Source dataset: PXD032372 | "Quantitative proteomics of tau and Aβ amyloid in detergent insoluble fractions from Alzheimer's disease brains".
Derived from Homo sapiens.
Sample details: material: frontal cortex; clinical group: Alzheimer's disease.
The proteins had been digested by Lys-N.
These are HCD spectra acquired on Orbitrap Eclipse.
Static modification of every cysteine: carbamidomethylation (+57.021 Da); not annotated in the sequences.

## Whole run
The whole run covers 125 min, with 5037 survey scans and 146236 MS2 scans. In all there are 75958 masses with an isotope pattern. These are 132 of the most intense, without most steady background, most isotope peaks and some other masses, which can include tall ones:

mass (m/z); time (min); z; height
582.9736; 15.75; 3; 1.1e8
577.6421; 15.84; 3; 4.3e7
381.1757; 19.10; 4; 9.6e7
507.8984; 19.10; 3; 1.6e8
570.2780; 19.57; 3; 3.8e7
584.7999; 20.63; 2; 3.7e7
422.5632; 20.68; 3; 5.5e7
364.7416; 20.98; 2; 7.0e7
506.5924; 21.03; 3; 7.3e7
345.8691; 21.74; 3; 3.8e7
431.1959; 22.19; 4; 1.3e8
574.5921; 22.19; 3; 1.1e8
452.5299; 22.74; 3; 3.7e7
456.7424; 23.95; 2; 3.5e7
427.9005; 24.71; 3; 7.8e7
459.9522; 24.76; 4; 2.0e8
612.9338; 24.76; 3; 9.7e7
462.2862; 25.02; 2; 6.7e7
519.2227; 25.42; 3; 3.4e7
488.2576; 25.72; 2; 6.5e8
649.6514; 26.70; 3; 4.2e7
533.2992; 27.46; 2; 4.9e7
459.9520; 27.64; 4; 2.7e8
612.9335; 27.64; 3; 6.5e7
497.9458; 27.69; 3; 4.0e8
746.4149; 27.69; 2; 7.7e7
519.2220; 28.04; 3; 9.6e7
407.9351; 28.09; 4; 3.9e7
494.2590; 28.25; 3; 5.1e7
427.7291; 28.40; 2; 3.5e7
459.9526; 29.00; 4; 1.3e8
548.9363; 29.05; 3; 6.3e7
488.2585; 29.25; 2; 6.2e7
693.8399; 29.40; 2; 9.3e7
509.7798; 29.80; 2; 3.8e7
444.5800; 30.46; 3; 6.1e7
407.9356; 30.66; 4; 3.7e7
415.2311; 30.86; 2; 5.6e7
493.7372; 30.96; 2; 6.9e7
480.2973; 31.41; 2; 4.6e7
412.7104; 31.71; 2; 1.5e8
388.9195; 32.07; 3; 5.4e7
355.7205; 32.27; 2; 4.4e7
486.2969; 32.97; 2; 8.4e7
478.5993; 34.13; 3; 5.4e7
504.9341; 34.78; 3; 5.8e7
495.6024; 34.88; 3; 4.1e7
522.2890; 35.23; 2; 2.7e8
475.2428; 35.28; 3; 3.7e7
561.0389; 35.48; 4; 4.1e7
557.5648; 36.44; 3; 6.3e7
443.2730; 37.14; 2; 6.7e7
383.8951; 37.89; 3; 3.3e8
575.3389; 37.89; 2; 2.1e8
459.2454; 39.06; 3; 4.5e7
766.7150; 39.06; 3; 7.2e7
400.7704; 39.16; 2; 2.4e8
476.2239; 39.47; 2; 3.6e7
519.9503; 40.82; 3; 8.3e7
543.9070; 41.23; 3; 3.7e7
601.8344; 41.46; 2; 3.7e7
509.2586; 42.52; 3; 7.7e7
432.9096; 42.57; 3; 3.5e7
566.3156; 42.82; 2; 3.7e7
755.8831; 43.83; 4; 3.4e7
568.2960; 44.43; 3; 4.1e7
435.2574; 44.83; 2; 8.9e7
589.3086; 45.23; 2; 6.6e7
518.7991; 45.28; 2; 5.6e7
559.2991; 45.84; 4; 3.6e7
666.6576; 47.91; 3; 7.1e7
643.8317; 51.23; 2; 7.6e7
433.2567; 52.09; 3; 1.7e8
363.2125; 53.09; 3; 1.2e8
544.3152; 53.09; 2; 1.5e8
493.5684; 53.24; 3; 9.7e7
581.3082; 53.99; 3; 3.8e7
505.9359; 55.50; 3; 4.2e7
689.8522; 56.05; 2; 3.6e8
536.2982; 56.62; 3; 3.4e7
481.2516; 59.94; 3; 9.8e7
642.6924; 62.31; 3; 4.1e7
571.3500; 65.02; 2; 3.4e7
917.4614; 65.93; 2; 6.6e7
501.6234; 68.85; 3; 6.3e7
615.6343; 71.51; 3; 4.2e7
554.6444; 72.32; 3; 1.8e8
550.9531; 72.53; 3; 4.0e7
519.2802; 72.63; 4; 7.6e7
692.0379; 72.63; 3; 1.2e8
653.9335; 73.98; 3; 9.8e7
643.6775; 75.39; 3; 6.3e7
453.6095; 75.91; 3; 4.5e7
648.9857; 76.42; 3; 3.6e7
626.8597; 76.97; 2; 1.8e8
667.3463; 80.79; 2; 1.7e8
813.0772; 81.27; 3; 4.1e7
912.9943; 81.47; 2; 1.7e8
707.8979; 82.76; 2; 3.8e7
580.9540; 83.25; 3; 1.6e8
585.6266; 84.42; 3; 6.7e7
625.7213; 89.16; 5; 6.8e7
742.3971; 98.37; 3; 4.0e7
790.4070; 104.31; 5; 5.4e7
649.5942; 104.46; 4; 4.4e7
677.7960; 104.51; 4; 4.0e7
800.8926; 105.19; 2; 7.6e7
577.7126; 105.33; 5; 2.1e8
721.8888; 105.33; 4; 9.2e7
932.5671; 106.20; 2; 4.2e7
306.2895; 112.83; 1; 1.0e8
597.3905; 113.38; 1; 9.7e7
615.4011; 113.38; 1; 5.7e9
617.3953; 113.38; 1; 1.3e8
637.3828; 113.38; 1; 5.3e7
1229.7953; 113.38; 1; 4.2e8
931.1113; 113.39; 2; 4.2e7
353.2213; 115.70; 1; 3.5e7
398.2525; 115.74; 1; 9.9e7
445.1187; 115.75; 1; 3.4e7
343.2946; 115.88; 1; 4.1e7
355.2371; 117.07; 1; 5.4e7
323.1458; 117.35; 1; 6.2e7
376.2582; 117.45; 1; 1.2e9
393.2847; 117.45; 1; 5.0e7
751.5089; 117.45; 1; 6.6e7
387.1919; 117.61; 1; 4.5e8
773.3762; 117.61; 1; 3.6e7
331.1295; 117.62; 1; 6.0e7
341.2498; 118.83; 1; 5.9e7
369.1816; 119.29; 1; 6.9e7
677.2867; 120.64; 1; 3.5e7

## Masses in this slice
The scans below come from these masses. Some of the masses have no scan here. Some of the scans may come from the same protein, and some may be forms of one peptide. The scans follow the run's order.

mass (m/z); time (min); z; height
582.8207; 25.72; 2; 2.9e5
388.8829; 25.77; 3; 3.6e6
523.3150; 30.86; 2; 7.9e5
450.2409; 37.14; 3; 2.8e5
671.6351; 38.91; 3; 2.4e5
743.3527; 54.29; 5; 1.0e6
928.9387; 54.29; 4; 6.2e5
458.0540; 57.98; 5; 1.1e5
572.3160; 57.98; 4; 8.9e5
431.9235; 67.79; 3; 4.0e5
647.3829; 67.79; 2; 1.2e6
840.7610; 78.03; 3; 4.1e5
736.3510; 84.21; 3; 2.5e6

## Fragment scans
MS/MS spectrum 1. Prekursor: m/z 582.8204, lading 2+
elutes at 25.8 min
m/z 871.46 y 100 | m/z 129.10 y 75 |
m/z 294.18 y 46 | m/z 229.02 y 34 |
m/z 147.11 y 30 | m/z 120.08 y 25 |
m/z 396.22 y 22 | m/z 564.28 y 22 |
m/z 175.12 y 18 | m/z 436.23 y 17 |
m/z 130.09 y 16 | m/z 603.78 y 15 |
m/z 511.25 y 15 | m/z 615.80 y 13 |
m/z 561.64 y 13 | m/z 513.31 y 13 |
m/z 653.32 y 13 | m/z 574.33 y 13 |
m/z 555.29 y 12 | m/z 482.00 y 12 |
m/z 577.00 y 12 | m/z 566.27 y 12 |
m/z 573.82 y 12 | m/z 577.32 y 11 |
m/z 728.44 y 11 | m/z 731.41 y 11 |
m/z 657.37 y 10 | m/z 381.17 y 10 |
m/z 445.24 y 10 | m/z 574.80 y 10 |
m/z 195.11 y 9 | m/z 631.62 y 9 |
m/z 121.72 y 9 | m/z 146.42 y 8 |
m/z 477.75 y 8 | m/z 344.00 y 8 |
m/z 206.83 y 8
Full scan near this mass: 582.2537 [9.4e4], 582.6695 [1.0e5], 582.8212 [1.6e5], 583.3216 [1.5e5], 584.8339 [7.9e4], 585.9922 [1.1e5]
Best match: KRLDGSVDFK 0.90
Source protein: Fibrinogen gamma chain (FGG, P02679)
Fragment matches: {"y1": 147.11, "y2": 294.18, "b4": 513.31, "b6": 657.37, "b8": 871.46, "b8^2+": 436.23, "y1-18": 129.10, "y1-17": 130.09, "p-18^2+": 573.82, "Imm-F": 120.08, "p-18^2+ M+1": 574.33}

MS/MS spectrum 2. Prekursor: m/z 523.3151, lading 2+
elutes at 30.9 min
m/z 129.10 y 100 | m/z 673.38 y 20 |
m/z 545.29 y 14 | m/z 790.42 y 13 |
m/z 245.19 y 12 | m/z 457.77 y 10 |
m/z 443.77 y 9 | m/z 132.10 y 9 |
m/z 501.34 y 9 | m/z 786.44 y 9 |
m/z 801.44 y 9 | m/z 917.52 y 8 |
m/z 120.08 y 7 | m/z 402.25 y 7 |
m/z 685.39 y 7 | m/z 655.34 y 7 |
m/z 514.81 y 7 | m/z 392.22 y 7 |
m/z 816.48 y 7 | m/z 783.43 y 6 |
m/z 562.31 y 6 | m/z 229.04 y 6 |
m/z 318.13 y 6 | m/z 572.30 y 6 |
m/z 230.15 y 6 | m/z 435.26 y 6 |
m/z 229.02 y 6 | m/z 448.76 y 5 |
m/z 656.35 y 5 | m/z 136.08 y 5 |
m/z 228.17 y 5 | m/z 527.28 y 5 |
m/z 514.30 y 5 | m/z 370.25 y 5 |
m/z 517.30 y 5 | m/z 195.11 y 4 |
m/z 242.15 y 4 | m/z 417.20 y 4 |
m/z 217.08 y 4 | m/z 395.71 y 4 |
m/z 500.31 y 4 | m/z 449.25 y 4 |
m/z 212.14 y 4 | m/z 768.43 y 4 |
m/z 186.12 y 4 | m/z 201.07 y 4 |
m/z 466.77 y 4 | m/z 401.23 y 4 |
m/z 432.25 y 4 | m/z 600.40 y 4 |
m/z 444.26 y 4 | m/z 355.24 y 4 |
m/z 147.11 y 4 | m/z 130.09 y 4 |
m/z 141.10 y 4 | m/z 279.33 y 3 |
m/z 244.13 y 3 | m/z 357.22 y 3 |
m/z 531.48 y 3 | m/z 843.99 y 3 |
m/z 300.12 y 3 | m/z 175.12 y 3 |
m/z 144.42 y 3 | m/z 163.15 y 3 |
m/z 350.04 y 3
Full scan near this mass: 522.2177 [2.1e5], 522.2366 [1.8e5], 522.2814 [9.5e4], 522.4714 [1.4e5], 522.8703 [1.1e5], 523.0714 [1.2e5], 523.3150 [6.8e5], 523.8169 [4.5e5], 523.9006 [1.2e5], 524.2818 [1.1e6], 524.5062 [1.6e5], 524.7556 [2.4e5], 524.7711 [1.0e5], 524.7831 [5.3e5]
Best match: KTSEVKQLI 0.99
Source protein: Fibrinogen gamma chain (FGG, P02679)
Fragment matches: {"y1": 132.10, "y2": 245.19, "y4": 501.34, "y5": 600.40, "y7": 816.48, "y8": 917.52, "b2": 230.15, "b5": 545.29, "b6": 673.38, "b7": 801.44, "b7^2+": 401.23, "b8^2+": 457.77, "b2-18": 212.14, "b5-18": 527.28, "b6-17": 656.35, "b7-18": 783.43, "b7-18^2+": 392.22, "b8-18^2+": 448.76, "b8-17^2+": 449.25, "a5": 517.30, "p-18^2+": 514.30, "p-17^2+": 514.81, "int TSE-18": 300.12, "int TSE": 318.13, "int KQL": 370.25, "int TSEV": 417.20}

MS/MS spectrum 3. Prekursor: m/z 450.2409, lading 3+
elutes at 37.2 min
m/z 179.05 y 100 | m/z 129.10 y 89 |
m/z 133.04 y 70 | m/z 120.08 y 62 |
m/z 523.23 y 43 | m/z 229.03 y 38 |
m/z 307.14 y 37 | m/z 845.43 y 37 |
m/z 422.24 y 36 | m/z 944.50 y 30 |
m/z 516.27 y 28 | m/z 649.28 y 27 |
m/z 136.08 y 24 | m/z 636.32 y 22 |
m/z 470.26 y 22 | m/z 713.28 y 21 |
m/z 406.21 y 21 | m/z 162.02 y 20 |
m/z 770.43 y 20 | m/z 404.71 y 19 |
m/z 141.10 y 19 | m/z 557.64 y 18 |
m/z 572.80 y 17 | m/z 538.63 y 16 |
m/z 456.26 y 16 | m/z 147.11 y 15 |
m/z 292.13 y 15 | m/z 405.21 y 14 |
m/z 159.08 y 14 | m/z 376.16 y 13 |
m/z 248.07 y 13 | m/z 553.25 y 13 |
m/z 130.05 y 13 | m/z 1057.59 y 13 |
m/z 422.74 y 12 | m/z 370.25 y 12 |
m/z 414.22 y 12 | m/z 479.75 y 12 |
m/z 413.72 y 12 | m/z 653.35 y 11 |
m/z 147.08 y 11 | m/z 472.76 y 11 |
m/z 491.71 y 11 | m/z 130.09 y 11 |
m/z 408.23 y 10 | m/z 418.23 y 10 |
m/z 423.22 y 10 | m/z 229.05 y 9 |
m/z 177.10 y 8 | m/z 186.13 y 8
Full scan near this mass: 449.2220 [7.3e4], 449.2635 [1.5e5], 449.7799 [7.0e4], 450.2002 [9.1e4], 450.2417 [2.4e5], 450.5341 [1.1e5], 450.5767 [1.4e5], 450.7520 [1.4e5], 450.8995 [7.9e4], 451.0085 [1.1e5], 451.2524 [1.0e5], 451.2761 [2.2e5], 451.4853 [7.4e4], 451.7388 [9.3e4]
Best match: KVKSSDEAVILC 0.90
Source protein: 26S proteasome non-ATPase regulatory subunit 13 (PSMD13, Q9UNM6)
Fragment matches: {"y1": 179.05, "y2": 292.13, "y3": 405.21, "b8": 845.43, "b8^2+": 423.22, "b9": 944.50, "b9^2+": 472.76, "b10": 1057.59, "b8-18^2+": 414.22, "Imm-C(cam)": 133.04}

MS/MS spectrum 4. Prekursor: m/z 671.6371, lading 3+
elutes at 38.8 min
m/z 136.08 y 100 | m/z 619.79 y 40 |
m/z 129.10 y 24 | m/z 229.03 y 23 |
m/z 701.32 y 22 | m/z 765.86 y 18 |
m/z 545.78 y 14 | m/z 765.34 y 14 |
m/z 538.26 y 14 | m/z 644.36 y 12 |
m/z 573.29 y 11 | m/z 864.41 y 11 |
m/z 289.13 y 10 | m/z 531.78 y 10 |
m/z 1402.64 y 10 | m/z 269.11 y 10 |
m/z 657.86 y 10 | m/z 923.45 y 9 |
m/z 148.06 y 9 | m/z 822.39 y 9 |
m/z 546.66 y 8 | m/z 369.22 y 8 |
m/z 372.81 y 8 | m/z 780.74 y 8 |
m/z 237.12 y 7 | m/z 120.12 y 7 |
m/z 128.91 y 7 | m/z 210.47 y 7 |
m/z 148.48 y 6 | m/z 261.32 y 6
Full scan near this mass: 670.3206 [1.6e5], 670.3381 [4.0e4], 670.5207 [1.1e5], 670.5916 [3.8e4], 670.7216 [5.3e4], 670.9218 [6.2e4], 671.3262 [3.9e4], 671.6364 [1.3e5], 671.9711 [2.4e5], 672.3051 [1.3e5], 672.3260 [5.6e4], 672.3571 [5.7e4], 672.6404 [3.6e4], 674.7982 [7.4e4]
Best match: KCHAGHLN(+0.98)GVYYQGGTYS 0.80
Source protein: Fibrinogen gamma chain (FGG, P02679), if the peptide is right
Fragment matches: {"y2": 269.11, "b2": 289.13, "b10^2+": 538.26, "b11^2+": 619.79, "b12^2+": 701.32, "b13^2+": 765.34, "Imm-Y": 136.08}

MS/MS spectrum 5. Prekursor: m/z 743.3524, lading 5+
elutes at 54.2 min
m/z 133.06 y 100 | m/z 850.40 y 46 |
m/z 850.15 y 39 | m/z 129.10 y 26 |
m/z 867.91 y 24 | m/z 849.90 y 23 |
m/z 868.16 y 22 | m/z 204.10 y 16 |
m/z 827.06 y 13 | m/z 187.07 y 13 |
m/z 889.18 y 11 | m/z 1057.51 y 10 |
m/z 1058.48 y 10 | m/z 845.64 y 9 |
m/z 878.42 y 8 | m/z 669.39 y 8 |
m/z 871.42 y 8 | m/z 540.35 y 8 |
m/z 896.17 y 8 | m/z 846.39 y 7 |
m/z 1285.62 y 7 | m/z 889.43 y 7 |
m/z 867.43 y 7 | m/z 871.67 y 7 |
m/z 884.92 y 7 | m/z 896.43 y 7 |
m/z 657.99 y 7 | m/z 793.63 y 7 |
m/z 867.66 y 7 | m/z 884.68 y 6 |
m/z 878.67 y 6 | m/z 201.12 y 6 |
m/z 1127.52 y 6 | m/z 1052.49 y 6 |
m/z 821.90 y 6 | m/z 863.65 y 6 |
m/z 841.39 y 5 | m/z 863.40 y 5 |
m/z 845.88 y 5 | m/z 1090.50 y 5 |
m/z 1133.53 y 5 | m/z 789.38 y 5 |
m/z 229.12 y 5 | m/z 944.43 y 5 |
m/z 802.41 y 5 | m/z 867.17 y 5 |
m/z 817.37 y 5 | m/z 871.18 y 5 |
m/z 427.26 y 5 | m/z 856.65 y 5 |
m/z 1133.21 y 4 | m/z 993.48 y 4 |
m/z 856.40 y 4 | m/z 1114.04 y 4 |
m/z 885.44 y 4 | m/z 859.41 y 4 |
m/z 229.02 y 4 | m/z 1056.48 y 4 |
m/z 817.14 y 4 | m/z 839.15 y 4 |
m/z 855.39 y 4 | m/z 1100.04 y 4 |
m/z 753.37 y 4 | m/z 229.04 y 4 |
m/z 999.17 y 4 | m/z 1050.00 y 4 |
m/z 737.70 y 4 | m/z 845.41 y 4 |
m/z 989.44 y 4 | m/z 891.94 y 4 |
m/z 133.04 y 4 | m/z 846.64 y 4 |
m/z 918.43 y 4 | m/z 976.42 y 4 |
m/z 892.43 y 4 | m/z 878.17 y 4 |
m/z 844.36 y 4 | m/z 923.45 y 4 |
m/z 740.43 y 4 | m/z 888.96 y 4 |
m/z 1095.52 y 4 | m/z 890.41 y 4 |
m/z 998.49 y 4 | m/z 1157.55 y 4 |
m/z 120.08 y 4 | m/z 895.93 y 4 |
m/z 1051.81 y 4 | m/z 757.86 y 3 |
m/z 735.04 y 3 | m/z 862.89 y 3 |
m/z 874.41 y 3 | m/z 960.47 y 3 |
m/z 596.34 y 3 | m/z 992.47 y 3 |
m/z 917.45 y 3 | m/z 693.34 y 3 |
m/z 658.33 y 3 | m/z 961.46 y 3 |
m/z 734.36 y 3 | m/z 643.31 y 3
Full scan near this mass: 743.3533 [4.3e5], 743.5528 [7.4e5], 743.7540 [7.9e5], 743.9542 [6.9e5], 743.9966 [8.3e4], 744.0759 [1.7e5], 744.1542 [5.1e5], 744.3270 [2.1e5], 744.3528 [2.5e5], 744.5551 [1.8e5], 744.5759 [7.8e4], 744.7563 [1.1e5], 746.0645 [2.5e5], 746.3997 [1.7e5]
Best match: KVAQLEAQCQEPCKDTVQIHDITGKDCQDIAN 0.90
Source protein: Fibrinogen gamma chain (FGG, P02679)
Fragment matches: {"y1": 133.06, "y2": 204.10, "y27^3+": 1058.48, "b4": 427.26, "b5": 540.35, "b6": 669.39, "b7": 740.43, "b11": 1285.62, "b11^2+": 643.31, "b17^2+": 993.48, "b18^2+": 1057.51, "b19^2+": 1114.04, "b21^3+": 827.06, "b24^3+": 917.45, "b26^3+": 998.49, "y2-17": 187.07, "y15-18^2+": 855.39, "Imm-C(cam)": 133.04}

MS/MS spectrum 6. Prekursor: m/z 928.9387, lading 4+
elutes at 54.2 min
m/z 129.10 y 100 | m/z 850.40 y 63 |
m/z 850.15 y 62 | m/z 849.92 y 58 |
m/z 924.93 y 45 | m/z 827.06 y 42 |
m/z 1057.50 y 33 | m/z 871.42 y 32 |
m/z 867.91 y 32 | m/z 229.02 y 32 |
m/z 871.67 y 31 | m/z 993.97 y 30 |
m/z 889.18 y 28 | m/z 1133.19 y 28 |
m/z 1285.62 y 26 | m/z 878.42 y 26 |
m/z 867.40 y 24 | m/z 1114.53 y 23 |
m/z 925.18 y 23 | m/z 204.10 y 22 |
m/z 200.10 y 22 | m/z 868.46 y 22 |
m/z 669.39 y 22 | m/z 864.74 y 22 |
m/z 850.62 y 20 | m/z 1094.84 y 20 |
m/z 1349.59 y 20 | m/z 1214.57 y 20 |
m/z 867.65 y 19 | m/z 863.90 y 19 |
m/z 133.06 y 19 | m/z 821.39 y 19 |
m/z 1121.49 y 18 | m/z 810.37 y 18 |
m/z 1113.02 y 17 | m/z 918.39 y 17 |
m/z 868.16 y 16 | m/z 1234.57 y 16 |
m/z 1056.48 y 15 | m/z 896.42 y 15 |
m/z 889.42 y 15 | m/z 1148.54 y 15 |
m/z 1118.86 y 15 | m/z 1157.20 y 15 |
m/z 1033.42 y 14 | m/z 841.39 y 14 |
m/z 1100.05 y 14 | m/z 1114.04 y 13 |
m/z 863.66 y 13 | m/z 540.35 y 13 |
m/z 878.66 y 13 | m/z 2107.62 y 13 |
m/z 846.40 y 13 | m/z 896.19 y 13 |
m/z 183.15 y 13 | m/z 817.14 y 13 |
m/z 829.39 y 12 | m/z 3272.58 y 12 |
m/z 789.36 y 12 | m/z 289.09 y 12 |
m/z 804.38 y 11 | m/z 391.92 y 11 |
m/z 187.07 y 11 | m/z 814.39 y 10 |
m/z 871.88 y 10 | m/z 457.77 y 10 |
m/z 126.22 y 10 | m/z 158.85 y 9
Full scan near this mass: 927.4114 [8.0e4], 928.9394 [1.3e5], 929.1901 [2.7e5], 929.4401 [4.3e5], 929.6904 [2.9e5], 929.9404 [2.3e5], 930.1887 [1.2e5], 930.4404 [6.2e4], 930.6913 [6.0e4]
The same neutral mass as scan 5, in a different charge state and at about the same time. Shared peaks include that scan's b5, b6, b11, b18^2+, b19^2+, b21^3+, y1 and y2.
Best match: KVAQLEAQCQEPCKDTVQIHDITGKDCQDIAN 0.90
Source protein: Fibrinogen gamma chain (FGG, P02679)
Fragment matches: {"y1": 133.06, "y2": 204.10, "y10": 1121.49, "y11": 1234.57, "y12": 1349.59, "y21^2+": 1214.57, "b5": 540.35, "b6": 669.39, "b11": 1285.62, "b18^2+": 1057.50, "b19^2+": 1114.04, "b21^3+": 827.06, "b22^3+": 864.74, "y2-17": 187.07}

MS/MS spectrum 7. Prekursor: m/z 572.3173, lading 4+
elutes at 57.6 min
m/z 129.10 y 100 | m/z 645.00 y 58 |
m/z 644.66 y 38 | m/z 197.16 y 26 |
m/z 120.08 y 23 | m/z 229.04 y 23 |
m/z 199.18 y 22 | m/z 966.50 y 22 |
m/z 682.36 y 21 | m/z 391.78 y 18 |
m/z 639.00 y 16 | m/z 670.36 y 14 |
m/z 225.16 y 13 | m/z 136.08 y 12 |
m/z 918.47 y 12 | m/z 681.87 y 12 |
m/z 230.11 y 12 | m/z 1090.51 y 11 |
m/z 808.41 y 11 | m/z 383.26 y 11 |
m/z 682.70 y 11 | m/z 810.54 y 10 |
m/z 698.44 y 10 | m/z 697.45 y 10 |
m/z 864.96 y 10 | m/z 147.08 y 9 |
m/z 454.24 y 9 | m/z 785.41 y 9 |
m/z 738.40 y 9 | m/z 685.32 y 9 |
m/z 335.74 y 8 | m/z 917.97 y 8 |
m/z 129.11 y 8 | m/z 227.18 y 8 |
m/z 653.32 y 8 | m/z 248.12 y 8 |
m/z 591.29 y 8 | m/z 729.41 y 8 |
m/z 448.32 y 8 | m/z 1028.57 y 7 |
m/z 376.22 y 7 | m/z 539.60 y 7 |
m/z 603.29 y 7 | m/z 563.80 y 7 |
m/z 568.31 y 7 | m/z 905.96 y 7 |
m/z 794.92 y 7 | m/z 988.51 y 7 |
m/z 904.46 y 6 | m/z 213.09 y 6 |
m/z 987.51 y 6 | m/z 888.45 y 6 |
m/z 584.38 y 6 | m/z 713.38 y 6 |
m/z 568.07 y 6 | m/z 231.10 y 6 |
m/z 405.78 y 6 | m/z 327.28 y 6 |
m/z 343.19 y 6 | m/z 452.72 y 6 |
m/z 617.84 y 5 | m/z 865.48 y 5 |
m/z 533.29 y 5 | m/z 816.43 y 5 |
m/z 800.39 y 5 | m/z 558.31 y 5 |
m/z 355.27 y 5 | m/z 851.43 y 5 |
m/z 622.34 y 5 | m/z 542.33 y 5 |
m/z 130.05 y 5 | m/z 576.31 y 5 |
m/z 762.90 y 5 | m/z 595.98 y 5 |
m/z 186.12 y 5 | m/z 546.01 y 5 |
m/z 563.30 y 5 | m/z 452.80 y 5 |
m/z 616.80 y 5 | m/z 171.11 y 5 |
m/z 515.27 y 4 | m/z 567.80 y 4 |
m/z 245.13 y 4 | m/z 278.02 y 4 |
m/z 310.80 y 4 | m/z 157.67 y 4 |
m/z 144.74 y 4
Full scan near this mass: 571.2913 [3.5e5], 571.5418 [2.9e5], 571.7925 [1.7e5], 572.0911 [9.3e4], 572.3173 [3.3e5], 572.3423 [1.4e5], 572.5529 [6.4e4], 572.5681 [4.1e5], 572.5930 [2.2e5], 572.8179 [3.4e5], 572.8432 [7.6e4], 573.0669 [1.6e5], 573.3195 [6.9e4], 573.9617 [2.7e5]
Best match: KIIPFNRLTIGEGQQHHLGGA 0.99
Source protein: Fibrinogen gamma chain (FGG, P02679)
Fragment matches: {"y2": 147.08, "y5": 454.24, "y6": 591.29, "y9^2+": 452.72, "y11": 1090.51, "y16^3+": 563.30, "y17^2+": 917.97, "y18^2+": 966.50, "y18^3+": 644.66, "y19^3+": 682.36, "b3": 355.27, "b9^2+": 542.33, "b2-17": 225.16, "a3": 327.28, "p-17^4+": 568.07, "int PFNR": 515.27, "int PFNRLT": 729.41, "Imm-F": 120.08, "Imm-R": 129.11, "p-17^4+ M+1": 568.31, "y18^3+ M+1": 645.00, "y17^2+ M+1": 918.47}

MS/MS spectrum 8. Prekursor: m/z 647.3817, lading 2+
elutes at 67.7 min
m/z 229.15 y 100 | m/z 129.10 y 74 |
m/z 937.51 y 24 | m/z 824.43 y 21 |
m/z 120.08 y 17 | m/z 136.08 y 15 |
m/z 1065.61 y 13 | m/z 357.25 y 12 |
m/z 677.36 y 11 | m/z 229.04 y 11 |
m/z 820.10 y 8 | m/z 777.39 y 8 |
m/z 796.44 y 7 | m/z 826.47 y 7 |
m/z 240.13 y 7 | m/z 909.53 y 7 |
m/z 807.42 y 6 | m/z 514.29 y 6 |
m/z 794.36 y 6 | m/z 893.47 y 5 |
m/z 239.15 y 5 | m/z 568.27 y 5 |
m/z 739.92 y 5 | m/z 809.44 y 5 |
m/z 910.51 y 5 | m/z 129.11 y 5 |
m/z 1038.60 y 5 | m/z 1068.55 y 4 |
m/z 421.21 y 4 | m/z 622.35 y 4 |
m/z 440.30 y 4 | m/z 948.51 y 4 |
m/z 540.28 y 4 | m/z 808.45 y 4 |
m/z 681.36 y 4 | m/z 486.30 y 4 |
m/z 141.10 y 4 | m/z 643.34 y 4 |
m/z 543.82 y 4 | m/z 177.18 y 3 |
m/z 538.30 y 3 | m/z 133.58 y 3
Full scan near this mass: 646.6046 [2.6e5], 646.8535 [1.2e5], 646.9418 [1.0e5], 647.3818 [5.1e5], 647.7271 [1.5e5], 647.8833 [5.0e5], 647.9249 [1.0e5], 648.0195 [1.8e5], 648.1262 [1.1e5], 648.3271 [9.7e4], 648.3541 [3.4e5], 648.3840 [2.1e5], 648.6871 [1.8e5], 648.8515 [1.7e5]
Best match: KQSGLYFIKPL 0.99
Source protein: Fibrinogen gamma chain (FGG, P02679)
Fragment matches: {"y2": 229.15, "y3": 357.25, "b5": 514.29, "b6": 677.36, "b7": 824.43, "b8": 937.51, "b9": 1065.61, "b2-18": 239.15, "b2-17": 240.13, "a5": 486.30, "int SGLY": 421.21, "Imm-F": 120.08, "Imm-Y": 136.08}

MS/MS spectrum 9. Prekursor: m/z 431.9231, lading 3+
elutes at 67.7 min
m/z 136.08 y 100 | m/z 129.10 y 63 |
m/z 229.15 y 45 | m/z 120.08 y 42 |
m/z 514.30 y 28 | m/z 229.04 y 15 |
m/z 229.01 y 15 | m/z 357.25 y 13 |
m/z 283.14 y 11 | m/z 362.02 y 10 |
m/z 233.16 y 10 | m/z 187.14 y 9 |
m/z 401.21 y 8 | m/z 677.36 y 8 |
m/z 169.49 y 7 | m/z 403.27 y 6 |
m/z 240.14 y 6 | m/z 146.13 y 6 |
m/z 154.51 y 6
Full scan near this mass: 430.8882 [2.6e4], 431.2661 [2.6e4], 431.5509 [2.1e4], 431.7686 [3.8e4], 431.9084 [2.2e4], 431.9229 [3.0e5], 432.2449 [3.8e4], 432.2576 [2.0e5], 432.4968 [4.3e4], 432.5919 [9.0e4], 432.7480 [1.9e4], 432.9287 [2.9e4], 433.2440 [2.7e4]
The same neutral mass as scan 8, in a different charge state and at about the same time. Shared peaks include scan 8's b5, b6, y2 and y3.
Best match: KQSGLYFIKPL 0.99
Source protein: Fibrinogen gamma chain (FGG, P02679)
Fragment matches: {"y2": 229.15, "y3": 357.25, "b4": 401.21, "b5": 514.30, "b6": 677.36, "b2-17": 240.14, "b2-18^2+": 120.08, "Imm-Y": 136.08}

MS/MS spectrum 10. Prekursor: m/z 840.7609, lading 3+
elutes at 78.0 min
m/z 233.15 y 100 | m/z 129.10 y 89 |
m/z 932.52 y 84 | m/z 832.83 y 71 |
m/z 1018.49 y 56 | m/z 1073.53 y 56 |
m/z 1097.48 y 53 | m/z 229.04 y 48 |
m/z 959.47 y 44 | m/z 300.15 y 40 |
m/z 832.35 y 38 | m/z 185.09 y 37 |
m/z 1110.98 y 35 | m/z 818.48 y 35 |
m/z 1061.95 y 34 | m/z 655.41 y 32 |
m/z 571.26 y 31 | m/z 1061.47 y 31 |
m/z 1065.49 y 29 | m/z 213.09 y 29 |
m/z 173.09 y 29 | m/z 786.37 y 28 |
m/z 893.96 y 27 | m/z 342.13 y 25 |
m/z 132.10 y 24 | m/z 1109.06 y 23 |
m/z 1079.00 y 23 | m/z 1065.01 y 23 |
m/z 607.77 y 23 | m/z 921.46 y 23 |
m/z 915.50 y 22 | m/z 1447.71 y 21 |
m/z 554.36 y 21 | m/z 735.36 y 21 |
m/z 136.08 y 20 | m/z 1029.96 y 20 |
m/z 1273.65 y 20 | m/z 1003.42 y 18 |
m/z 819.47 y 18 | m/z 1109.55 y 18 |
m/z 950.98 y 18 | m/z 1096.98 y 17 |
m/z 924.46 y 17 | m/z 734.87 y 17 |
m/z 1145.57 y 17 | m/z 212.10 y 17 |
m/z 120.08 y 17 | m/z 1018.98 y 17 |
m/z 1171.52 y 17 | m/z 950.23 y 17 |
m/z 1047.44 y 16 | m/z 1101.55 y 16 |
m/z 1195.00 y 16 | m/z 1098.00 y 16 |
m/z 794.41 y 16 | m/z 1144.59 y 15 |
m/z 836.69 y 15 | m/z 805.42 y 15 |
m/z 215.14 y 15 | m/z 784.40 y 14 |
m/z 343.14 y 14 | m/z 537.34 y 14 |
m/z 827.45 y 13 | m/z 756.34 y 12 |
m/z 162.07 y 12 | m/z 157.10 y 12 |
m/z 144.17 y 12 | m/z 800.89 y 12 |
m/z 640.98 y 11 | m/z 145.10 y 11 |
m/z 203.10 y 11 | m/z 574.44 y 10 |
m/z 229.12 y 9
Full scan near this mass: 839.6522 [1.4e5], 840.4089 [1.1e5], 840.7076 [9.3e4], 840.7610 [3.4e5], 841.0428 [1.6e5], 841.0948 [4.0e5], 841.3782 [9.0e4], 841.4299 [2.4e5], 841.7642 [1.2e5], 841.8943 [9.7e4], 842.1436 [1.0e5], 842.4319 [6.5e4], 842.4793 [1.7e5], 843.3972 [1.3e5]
Best match: KAIQLTYNPDESSKPNMIDAATL 0.99
Source protein: Fibrinogen gamma chain (FGG, P02679)
Fragment matches: {"y1": 132.10, "y2": 233.15, "b5": 554.36, "b6": 655.41, "b7": 818.48, "b8": 932.52, "b10": 1144.59, "b11": 1273.65, "b13": 1447.71, "b16^2+": 893.96, "b17^2+": 959.47, "b19^2+": 1073.53, "b20^2+": 1109.06, "y2-18": 215.14, "y15-17^2+": 786.37, "b5-17": 537.34, "b8-17": 915.50, "b19-17^2+": 1065.01, "int IDA": 300.15, "int PDE": 342.13, "int PNM": 343.14, "int PNMID": 571.26, "Imm-Y": 136.08}

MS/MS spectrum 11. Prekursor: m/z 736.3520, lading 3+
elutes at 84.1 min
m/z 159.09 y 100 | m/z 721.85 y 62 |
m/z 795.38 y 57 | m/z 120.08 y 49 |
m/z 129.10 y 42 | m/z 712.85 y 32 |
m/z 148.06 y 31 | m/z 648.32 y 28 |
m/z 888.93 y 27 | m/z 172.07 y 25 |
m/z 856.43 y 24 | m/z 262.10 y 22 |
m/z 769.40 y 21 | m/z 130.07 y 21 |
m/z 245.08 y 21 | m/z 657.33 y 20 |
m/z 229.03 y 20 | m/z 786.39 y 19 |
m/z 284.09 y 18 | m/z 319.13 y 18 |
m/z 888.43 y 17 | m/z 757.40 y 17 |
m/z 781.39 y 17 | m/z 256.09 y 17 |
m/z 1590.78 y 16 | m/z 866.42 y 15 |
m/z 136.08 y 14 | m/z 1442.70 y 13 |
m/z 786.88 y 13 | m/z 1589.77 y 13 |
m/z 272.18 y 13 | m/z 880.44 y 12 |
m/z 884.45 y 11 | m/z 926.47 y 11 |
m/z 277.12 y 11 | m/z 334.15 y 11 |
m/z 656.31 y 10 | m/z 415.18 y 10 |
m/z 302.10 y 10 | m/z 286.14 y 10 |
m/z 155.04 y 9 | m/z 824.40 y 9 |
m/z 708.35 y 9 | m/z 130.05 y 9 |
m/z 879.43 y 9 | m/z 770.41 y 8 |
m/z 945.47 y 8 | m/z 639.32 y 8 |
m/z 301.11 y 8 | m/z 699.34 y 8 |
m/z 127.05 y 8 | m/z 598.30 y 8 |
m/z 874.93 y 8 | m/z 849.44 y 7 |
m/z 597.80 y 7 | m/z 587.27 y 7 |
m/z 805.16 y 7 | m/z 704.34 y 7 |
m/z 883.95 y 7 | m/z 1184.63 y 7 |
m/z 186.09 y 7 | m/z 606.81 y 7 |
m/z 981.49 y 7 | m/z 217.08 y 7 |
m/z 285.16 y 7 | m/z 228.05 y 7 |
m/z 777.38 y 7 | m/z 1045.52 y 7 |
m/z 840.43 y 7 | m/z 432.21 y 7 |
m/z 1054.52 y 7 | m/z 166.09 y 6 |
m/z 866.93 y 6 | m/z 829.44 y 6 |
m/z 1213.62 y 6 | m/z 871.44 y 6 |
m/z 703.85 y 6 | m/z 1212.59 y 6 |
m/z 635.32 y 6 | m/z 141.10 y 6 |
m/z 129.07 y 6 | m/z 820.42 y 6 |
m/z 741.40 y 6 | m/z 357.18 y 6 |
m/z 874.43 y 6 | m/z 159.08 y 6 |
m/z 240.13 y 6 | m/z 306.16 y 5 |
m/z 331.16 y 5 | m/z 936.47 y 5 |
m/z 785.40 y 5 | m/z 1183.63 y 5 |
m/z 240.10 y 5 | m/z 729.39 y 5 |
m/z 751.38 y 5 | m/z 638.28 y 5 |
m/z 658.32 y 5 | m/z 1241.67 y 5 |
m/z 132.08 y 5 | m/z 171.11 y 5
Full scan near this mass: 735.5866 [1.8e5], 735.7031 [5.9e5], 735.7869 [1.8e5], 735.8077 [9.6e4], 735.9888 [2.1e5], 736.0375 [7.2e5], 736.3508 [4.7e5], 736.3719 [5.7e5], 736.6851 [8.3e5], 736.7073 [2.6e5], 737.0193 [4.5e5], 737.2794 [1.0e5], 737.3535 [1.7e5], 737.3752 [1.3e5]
Best match: KEGFGHLSPTGTTEFWLGNE 0.99
Source protein: Fibrinogen gamma chain (FGG, P02679)
Fragment matches: {"y1": 148.06, "y2": 262.10, "y3": 319.13, "y4": 432.21, "b6": 656.31, "b7": 769.40, "b8": 856.43, "b10": 1054.52, "b12": 1212.59, "b12^2+": 606.81, "b13^2+": 657.33, "b14": 1442.70, "b14^2+": 721.85, "b15": 1589.77, "b15^2+": 795.38, "b16^2+": 888.43, "y1-18": 130.05, "y2-17": 245.08, "y3-18": 301.11, "y3-17": 302.10, "y4-17": 415.18, "b2-18": 240.13, "b7-18": 751.38, "b9-17": 936.47, "b12-18^2+": 597.80, "b12-17^2+": 598.30, "b13-18^2+": 648.32, "b14-18^2+": 712.85, "b15-18^2+": 786.39, "b15-17^2+": 786.88, "b16-18^2+": 879.43, "a7": 741.40, "int TG": 159.08, "int LG": 171.11, "int GN": 172.07, "int EF": 277.12, "int LGN": 285.16, "int SPT": 286.14, "int FW-28": 306.16, "int FW": 334.15, "int PTGT": 357.18, "int PTGTTE": 587.27, "Imm-F": 120.08, "Imm-W": 159.09, "b16^2+ M+1": 888.93, "b15 M+1": 1590.78}

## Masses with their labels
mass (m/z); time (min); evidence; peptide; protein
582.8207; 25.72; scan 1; KRLDGSVDFK; FGG
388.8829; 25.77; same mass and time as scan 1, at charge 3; KRLDGSVDFK; FGG
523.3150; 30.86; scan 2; KTSEVKQLI; FGG
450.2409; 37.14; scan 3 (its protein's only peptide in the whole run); KVKSSDEAVILC; PSMD13 (rests on one peptide)
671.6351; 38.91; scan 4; KCHAGHLN(+0.98)GVYYQGGTYS (uncertain); FGG, if the peptide is right
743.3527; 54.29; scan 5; KVAQLEAQCQEPCKDTVQIHDITGKDCQDIAN; FGG
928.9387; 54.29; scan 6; KVAQLEAQCQEPCKDTVQIHDITGKDCQDIAN; FGG
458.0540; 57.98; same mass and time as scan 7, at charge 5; KIIPFNRLTIGEGQQHHLGGA; FGG
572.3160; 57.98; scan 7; KIIPFNRLTIGEGQQHHLGGA; FGG
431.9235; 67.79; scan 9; KQSGLYFIKPL; FGG
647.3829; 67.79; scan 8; KQSGLYFIKPL; FGG
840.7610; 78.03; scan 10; KAIQLTYNPDESSKPNMIDAATL; FGG
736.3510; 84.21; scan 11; KEGFGHLSPTGTTEFWLGNE; FGG

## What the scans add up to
- Scans 1, 2, 5, 6, 7, 8, 9, 10 and 11: 7 peptides of Fibrinogen gamma chain (FGG, P02679). These scans cover residues 79-110, 153-184, 188-198, 222-231, 238-257 and 411-431 of its 453 residues. Scan 4 may belong here too.